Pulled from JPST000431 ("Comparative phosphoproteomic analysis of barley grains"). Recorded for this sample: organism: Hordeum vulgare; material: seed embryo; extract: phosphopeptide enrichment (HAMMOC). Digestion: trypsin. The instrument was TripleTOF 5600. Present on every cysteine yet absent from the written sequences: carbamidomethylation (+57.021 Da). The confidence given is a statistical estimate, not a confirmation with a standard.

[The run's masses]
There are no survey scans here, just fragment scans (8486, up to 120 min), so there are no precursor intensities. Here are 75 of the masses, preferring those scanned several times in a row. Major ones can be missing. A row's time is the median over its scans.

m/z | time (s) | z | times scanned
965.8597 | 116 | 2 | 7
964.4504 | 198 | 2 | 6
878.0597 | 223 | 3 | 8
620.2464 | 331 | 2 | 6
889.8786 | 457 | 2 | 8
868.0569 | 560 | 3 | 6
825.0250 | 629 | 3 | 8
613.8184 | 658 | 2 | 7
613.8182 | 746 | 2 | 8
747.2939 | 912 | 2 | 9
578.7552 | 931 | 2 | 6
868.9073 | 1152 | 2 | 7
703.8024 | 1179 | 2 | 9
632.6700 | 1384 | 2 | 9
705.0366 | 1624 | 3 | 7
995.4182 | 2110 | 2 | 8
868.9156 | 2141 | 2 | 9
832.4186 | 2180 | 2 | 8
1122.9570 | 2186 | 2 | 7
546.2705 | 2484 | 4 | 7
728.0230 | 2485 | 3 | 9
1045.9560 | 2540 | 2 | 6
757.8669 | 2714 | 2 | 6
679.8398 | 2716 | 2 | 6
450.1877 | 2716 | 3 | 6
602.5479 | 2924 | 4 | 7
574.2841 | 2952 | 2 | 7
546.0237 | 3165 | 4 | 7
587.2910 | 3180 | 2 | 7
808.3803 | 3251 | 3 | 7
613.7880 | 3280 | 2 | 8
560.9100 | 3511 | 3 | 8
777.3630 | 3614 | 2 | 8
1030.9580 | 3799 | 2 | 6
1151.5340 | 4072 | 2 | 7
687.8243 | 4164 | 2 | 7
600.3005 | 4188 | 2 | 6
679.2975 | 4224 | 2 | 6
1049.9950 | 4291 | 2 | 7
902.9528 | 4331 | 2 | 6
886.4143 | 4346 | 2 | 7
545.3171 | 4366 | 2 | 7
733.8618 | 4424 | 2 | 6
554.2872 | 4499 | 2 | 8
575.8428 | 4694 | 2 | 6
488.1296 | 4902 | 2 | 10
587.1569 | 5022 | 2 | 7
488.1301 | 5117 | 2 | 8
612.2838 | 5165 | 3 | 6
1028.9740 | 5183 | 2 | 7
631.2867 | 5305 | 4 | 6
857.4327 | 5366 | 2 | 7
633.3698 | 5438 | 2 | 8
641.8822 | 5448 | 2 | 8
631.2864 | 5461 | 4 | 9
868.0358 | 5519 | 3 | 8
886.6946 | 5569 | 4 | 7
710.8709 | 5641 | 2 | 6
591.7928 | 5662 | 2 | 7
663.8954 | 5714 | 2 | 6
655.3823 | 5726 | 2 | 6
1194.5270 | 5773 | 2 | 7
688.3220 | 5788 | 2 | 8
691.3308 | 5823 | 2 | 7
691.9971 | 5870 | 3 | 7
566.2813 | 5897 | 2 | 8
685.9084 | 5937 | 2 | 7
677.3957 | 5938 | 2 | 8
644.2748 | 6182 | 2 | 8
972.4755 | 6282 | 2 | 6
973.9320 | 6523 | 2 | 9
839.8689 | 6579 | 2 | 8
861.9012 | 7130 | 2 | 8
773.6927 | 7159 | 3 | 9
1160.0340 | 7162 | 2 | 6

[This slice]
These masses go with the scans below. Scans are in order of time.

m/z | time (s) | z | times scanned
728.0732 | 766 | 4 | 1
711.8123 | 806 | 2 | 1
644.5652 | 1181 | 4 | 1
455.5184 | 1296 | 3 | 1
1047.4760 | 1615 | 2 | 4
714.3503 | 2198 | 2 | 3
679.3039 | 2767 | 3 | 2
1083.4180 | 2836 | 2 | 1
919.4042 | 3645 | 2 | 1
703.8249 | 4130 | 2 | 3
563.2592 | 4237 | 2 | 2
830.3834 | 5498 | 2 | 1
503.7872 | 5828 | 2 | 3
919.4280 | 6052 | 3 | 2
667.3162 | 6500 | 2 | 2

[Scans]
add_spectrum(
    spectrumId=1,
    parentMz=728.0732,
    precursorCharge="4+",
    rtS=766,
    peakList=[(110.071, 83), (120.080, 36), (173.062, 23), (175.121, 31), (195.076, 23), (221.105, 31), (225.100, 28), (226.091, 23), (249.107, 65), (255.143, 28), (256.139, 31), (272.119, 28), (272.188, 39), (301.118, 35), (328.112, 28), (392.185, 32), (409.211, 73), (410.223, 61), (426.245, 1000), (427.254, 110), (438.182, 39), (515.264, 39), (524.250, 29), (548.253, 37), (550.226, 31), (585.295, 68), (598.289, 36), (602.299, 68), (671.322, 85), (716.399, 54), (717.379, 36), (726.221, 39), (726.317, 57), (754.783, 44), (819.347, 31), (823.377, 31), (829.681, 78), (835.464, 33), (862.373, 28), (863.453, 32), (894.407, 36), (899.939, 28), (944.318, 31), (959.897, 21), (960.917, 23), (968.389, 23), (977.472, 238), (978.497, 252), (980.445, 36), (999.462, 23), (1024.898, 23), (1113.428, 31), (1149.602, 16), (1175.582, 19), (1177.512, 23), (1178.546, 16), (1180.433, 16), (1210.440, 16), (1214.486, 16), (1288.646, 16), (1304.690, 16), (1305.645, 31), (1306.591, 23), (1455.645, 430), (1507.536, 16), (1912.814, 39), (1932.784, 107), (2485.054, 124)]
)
Peptide candidates:
#1 RCVVSIFDPTEHSCDDQHQGDPGPR, probability 90%
Labelled peaks: {"110.071": "H immonium", "120.080": "F immonium", "175.121": "y1", "255.143": "y2-NH3", "409.211": "y4-NH3", "426.245": "y4", "515.264": "b4", "524.250": "y5-NH3", "598.289": "y6", "602.299": "b5", "959.897": "b16++", "977.472": "b8", "1175.582": "b10", "1932.784": "y17"}

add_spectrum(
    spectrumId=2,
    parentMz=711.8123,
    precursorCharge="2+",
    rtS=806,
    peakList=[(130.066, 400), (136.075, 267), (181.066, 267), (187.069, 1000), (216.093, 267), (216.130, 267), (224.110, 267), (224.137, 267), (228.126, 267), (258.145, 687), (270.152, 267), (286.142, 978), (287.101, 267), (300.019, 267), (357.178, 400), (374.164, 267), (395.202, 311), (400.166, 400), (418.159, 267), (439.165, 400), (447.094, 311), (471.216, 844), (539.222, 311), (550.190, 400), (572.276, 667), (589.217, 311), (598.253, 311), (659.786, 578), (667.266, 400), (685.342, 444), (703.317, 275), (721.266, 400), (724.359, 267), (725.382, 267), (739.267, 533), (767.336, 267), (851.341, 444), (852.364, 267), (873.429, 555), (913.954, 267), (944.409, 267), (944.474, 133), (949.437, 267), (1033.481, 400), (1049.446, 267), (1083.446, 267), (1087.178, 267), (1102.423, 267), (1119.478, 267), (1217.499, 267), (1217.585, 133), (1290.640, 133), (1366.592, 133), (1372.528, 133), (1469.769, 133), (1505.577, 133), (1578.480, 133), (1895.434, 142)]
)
Peptide candidates:
#1 DAVANTLGMGGDNTS, probability 99%
Labelled peaks: {"187.069": "b2", "258.145": "a3", "286.142": "b3", "287.101": "internal GDN", "357.178": "b4", "418.159": "y4-H2O", "471.216": "b5", "572.276": "b6", "685.342": "b7", "724.359": "b8-H2O", "851.341": "y9", "873.429": "b9", "1119.478": "y12-H2O"}

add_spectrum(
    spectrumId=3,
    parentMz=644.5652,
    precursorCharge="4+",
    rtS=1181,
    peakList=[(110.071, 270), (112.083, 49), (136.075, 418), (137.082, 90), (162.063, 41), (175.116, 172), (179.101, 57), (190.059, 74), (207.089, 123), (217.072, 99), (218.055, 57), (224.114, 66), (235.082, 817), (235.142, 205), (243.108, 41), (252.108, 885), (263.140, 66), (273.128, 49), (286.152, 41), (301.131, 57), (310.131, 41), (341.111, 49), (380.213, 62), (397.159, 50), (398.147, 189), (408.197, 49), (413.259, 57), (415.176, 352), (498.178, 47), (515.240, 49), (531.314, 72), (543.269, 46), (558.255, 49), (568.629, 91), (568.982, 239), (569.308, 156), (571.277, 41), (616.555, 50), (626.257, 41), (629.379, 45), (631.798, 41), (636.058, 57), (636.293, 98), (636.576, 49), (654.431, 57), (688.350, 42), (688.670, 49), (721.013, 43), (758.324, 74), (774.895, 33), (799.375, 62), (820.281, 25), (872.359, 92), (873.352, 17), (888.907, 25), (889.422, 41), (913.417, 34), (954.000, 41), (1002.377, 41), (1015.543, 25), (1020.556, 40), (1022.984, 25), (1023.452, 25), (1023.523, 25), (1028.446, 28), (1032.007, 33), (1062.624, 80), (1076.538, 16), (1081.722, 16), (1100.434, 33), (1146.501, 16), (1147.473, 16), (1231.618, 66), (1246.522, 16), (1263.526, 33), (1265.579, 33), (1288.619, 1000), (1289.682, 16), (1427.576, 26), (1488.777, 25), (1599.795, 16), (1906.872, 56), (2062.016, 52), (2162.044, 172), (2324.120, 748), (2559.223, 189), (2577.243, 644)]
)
Peptide candidates:
#1 NHYVEGGDAGNREDYINQLVRR, probability 90%
Labelled peaks: {"110.071": "H immonium", "136.075": "Y immonium", "175.116": "y1", "224.114": "a2", "235.082": "b2-NH3", "235.142": "internal YV-CO", "243.108": "internal NQ", "252.108": "b2", "263.140": "internal YV", "286.152": "internal RE", "301.131": "internal HY", "397.159": "b3-H2O", "398.147": "b3-NH3", "413.259": "y3-NH3", "415.176": "b3", "531.314": "y8++", "568.629": "y14+++", "626.257": "b5-NH3", "872.359": "b8", "1022.984": "y18-NH3++", "2062.016": "y18", "2324.120": "y20"}

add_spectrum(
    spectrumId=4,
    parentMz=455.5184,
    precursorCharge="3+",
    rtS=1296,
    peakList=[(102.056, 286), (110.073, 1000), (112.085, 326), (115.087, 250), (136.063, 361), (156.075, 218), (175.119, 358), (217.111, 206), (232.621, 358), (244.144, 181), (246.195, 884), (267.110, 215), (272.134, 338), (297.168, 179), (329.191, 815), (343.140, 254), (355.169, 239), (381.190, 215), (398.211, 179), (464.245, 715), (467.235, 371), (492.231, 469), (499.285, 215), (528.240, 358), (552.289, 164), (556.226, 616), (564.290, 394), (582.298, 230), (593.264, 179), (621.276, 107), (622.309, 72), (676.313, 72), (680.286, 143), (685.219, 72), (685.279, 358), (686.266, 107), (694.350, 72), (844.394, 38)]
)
Peptide candidates:
#1 RDM(+15.99)HEPSS(+79.97)PGR, probability 95%
Labelled peaks: {"102.056": "E immonium", "110.073": "H immonium", "175.119": "y1", "244.144": "a2", "272.134": "b2", "329.191": "y3", "343.140": "b5++", "398.211": "y4-H3PO4", "492.231": "b4-CH4SO", "556.226": "b4", "582.298": "y6-H3PO4", "621.276": "b5-CH4SO", "680.286": "y6", "685.279": "b5"}

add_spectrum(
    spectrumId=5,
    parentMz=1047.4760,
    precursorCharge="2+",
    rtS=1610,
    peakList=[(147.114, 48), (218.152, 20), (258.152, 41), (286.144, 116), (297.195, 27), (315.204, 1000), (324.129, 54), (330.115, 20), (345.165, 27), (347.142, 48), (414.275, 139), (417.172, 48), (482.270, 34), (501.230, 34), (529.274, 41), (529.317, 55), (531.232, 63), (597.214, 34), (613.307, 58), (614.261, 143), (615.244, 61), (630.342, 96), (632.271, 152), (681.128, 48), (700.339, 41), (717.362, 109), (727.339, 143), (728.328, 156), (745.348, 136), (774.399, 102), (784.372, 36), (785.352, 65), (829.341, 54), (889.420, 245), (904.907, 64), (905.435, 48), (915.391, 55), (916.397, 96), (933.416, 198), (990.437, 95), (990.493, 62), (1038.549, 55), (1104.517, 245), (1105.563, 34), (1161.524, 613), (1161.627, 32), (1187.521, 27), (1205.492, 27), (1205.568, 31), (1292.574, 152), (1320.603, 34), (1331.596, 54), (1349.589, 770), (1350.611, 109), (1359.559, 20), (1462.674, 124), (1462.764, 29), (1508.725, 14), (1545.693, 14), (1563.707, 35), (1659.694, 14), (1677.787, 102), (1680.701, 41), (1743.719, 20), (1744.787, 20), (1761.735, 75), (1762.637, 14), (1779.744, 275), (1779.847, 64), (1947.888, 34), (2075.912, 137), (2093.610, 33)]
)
Peptide candidates: unassigned

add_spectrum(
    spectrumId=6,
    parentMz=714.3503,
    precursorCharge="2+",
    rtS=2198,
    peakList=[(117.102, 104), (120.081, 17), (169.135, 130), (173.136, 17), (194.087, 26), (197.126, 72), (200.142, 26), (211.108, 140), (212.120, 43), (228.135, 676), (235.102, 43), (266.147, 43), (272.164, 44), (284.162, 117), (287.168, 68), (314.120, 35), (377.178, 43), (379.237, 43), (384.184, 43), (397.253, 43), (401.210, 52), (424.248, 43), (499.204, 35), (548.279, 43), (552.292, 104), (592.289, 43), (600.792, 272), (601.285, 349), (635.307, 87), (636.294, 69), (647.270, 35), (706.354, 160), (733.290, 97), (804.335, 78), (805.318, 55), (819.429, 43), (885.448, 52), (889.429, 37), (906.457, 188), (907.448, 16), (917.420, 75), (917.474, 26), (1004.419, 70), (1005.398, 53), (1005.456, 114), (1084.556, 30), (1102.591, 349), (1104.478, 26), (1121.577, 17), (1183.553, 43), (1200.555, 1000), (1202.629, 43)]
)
Peptide candidates:
#1 VQPVSLASFNS(+79.97)AK, probability 98%
Labelled peaks: {"120.081": "F immonium", "200.142": "a2", "211.108": "b2-NH3", "228.135": "b2", "272.164": "internal SLA", "284.162": "internal PVS", "287.168": "y3-H3PO4", "401.210": "y4-H3PO4", "424.248": "b4", "548.279": "y5-H3PO4", "600.792": "y11++", "635.307": "y6-H3PO4", "706.354": "y7-H3PO4", "733.290": "y6", "804.335": "y7", "819.429": "y8-H3PO4", "906.457": "y9-H3PO4", "917.420": "y8", "1102.591": "y11-H3PO4", "1183.553": "y11-NH3", "1200.555": "y11"}

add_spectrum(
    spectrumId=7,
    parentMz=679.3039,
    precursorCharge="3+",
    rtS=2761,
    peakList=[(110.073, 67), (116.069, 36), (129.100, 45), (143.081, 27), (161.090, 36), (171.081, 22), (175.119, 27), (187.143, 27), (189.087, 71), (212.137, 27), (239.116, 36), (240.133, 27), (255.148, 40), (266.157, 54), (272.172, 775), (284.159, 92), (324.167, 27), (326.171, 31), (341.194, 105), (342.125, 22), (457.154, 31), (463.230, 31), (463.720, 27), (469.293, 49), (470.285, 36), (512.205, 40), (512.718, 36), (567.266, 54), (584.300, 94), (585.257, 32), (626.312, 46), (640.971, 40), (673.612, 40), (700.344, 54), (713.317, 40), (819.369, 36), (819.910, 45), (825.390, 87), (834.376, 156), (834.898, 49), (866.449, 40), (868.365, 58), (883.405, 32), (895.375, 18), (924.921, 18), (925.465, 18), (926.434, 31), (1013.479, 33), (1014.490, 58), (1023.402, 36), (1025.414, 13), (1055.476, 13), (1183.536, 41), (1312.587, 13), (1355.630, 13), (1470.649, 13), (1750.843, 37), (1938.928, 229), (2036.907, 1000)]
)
Peptide candidates:
#1 STLSTHKEEPEDDKS(+79.97)PR, probability 90%
Labelled peaks: {"110.073": "H immonium", "161.090": "a2", "175.119": "y1", "189.087": "b2", "255.148": "y2-NH3", "272.172": "y2", "284.159": "b3-H2O", "341.194": "y3-H3PO4", "457.154": "internal PEDD", "469.293": "y4-H3PO4", "512.205": "y8++", "567.266": "y4", "866.449": "b8-H2O", "1013.479": "b9", "1023.402": "y8", "1183.536": "y10-H3PO4"}

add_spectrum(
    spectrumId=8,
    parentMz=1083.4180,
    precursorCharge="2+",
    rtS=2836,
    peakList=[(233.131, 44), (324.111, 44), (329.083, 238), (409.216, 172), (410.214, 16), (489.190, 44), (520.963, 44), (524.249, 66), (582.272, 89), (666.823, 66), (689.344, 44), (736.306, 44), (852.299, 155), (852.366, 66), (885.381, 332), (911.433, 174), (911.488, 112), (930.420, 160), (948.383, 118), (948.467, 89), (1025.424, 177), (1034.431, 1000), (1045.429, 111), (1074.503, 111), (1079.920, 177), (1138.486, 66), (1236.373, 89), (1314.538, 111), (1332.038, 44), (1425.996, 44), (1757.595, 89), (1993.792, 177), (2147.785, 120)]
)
Peptide candidates:
#1 GDGS(+79.97)PSRDGPDDQMFDSFR, probability 90%
Labelled peaks: {"409.216": "y3", "524.249": "y4", "852.299": "b8", "885.381": "y15++", "930.420": "y7", "1034.431": "parent-H3PO4++", "1045.429": "y8", "1314.538": "y11", "1757.595": "b16", "1993.792": "y17"}

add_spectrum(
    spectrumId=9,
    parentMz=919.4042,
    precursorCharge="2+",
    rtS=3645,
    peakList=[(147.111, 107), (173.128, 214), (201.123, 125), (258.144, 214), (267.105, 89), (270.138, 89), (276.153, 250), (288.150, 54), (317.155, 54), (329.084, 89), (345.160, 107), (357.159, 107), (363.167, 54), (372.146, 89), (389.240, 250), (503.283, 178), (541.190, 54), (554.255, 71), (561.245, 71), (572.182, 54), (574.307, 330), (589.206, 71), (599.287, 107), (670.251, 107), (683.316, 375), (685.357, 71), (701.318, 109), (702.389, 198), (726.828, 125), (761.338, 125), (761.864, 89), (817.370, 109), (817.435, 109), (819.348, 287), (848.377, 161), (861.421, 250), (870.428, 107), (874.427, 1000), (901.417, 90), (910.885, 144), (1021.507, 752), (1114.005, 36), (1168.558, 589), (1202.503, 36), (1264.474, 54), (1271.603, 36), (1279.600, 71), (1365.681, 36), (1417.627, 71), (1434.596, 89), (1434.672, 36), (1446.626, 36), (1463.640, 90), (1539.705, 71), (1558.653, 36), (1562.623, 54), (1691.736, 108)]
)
Peptide candidates:
#1 SISSS(+79.97)QFFGDQANLEK, probability 50%
#2 SISS(+79.97)SQFFGDQANLEK, probability 40%
#3 SIS(+79.97)SSQFFGDQANLEK, probability 5%
The site of the modification is ambiguous.
Labelled peaks (best match): {"147.111": "y1", "173.128": "a2", "201.123": "b2", "258.144": "y2-H2O", "276.153": "y2", "288.150": "b3", "389.240": "y3", "503.283": "y4", "670.251": "b6", "683.316": "y12-H3PO4++", "685.357": "y6-NH3", "702.389": "y6", "726.828": "y13-H3PO4++", "819.348": "y14++", "870.428": "parent-H3PO4++", "874.427": "y8", "910.885": "parent-NH3++", "1021.507": "y9", "1168.558": "y10", "1264.474": "b11", "1279.600": "y11-NH3", "1463.640": "y12", "1539.705": "y14-H3PO4", "1562.623": "b14"}

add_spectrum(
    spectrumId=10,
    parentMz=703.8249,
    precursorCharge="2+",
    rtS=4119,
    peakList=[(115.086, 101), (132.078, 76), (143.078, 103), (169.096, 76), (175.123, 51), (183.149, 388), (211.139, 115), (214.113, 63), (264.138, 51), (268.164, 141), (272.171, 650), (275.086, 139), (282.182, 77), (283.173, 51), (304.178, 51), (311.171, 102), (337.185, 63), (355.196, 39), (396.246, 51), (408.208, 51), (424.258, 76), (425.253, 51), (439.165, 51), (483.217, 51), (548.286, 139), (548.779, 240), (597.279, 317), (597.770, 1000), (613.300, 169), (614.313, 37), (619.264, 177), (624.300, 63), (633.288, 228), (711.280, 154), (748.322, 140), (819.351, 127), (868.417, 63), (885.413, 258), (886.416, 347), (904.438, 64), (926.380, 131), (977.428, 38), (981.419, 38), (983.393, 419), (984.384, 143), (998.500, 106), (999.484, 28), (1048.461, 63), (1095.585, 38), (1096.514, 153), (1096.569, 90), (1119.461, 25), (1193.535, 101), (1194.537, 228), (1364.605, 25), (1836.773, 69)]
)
Peptide candidates:
#1 AAAPLGSQGTNS(+79.97)PR, probability 98%
Labelled peaks: {"115.086": "a2", "268.164": "internal PLG", "272.171": "y2", "282.182": "internal APL", "311.171": "b4", "355.196": "internal PLGS", "424.258": "b5", "439.165": "y3", "548.286": "y11-H3PO4++", "597.279": "y11++", "613.300": "y6-H3PO4", "711.280": "y6", "885.413": "y9-H3PO4", "926.380": "y8", "983.393": "y9", "998.500": "y10-H3PO4", "1193.535": "y11"}

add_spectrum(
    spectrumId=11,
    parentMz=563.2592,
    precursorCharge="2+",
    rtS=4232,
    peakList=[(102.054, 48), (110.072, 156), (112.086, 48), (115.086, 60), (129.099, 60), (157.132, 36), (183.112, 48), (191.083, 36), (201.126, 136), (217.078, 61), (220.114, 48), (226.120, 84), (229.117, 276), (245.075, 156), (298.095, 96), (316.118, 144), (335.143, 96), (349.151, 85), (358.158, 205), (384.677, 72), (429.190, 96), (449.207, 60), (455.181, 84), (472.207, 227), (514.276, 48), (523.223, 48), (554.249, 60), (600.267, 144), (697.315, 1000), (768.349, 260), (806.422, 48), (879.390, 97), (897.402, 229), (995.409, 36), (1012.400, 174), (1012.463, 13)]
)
Peptide candidates:
#1 LDEAPQHCR, probability 99%
Labelled peaks: {"102.054": "E immonium", "110.072": "H immonium", "112.086": "R-NH3 immonium", "201.126": "a2", "229.117": "b2", "245.075": "internal DE", "298.095": "internal HC", "335.143": "y2", "358.158": "b3", "384.677": "y6++", "429.190": "b4", "449.207": "y7++", "455.181": "y3-NH3", "472.207": "y3", "554.249": "parent-H2O++", "600.267": "y4", "697.315": "y5", "768.349": "y6", "879.390": "y7-H2O", "897.402": "y7", "995.409": "y8-NH3", "1012.400": "y8"}

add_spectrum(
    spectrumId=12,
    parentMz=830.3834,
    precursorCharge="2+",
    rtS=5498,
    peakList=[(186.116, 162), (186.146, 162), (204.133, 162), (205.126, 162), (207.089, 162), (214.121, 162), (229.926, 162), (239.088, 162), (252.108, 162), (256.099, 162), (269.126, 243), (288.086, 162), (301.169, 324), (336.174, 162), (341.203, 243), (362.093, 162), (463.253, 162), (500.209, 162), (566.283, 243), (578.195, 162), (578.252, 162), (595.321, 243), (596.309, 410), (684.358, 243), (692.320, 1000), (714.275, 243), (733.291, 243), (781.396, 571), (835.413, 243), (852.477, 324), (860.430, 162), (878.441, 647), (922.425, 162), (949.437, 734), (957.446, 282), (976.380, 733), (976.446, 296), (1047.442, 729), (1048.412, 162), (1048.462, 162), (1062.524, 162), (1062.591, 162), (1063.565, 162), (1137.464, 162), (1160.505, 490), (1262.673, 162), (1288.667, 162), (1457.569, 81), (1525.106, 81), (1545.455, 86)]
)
Peptide candidates:
#1 VNSAQLASVGS(+79.97)SSSTGK, probability 50%
#2 VNSAQLASVGSSS(+79.97)STGK, probability 10%
#3 VNSAQLASVGSS(+79.97)SSTGK, probability 10%
#4 VNSAQLASVGSSSST(+79.97)GK, probability 10%
#5 another sequence or form, probability 20%
The site of the modification is ambiguous.
Labelled peaks (best match): {"204.133": "y2", "214.121": "b2", "566.283": "y6", "595.321": "b6-H2O", "596.309": "b6-NH3", "684.358": "b7", "692.320": "y8-H3PO4", "781.396": "parent-H3PO4++", "949.437": "y11-H3PO4", "976.380": "y10", "1047.442": "y11", "1062.524": "y12-H3PO4", "1160.505": "y12"}

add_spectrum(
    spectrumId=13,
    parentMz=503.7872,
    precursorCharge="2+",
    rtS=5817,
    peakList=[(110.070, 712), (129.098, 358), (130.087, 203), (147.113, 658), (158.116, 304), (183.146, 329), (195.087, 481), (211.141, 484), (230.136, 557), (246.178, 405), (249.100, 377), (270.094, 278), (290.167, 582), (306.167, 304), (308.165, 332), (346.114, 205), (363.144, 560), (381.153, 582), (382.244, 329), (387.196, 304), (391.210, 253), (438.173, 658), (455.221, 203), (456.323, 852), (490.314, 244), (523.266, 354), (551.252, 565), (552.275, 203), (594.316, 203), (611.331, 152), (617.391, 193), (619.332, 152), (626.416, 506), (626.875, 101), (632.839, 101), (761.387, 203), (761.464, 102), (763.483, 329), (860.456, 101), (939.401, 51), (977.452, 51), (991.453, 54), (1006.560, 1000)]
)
Peptide candidates:
#1 DQHGIPLVK, probability 99%
Labelled peaks: {"110.070": "H immonium", "130.087": "y1-NH3", "147.113": "y1", "195.087": "internal HG", "246.178": "y2", "363.144": "b3-H2O", "381.153": "b3", "382.244": "y7++", "438.173": "b4", "456.323": "y4", "551.252": "b5", "626.416": "y6", "761.387": "b7", "763.483": "y7", "860.456": "b8", "1006.560": "parent"}

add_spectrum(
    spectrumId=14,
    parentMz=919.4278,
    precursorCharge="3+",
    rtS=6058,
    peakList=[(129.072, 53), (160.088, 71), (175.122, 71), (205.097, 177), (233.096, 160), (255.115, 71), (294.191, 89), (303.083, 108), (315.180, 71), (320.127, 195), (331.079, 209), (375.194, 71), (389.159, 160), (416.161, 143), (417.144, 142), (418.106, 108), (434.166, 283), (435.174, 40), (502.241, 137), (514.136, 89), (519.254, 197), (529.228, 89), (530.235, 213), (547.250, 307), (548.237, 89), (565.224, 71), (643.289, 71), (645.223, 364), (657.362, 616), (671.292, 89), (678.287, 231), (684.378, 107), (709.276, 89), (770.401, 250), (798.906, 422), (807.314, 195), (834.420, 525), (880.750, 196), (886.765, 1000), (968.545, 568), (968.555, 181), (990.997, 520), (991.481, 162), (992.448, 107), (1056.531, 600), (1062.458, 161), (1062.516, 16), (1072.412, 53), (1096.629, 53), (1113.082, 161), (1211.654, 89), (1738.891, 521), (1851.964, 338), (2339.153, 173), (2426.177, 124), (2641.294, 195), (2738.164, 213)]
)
Peptide candidates:
#1 S(+79.97)YSNLMELAAGGDRDQPTLPSLGQR, probability 85%
#2 SYS(+79.97)NLMELAAGGDRDQPTLPSLGQR, probability 10%
The site of the modification is ambiguous.
Labelled peaks (best match): {"175.122": "y1", "233.096": "b2-H3PO4", "320.127": "b3-H3PO4", "418.106": "b3", "434.166": "b4-H3PO4", "514.136": "b4-H2O", "547.250": "b5-H3PO4", "645.223": "b5", "657.362": "y6", "678.287": "b6-H3PO4", "684.378": "y12++", "770.401": "y14++", "798.906": "y15++", "834.420": "y16++", "886.765": "parent-H3PO4+++", "968.555": "y9", "990.997": "y19++", "1056.531": "y20++", "1072.412": "b9-NH3", "1096.629": "y10", "1113.082": "y21++", "1211.654": "y11", "1738.891": "y17", "1851.964": "y18", "2339.153": "y22", "2426.177": "y23"}

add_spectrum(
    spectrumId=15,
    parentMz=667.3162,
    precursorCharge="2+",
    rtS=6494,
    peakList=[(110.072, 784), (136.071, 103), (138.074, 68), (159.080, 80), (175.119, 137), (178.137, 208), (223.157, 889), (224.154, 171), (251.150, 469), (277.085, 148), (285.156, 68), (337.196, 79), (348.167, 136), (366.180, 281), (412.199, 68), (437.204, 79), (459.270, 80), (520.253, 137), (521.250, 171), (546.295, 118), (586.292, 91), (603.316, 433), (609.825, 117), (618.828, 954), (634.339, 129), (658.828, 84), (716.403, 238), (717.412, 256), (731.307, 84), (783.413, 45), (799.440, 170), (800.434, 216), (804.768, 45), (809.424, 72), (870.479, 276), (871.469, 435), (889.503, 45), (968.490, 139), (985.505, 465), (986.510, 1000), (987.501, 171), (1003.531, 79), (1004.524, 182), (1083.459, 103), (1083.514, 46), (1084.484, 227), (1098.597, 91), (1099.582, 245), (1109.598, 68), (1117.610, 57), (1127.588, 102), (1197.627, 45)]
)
Peptide candidates:
#1 HIDAT(+79.97)LGSGNLR, probability 99%
Labelled peaks: {"110.072": "H immonium", "175.119": "y1", "223.157": "a2", "251.150": "b2", "285.156": "internal GNL", "348.167": "b3-H2O", "366.180": "b3", "459.270": "y4", "520.253": "b5-H3PO4", "546.295": "y5", "586.292": "y6-NH3", "603.316": "y6", "716.403": "y7", "731.307": "b6", "799.440": "y8-H3PO4", "870.479": "y9-H3PO4", "985.505": "y10-H3PO4", "1098.597": "y11-H3PO4"}

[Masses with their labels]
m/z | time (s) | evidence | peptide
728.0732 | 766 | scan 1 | RCVVSIFDPTEHSCDDQHQGDPGPR
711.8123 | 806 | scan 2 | DAVANTLGMGGDNTS
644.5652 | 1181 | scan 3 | NHYVEGGDAGNREDYINQLVRR
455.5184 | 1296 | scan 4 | RDM(+15.99)HEPSS(+79.97)PGR
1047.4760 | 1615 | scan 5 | no label
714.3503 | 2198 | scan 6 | VQPVSLASFNS(+79.97)AK
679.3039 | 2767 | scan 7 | STLSTHKEEPEDDKS(+79.97)PR
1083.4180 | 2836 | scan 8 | GDGS(+79.97)PSRDGPDDQMFDSFR
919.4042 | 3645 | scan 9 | SISSS(+79.97)QFFGDQANLEK (site uncertain)
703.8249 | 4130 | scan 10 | AAAPLGSQGTNS(+79.97)PR
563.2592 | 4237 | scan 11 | LDEAPQHCR
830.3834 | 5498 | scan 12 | VNSAQLASVGS(+79.97)SSSTGK (uncertain)
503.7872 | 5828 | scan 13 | DQHGIPLVK
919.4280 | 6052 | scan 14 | S(+79.97)YSNLMELAAGGDRDQPTLPSLGQR (site uncertain)
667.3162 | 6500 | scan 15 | HIDAT(+79.97)LGSGNLR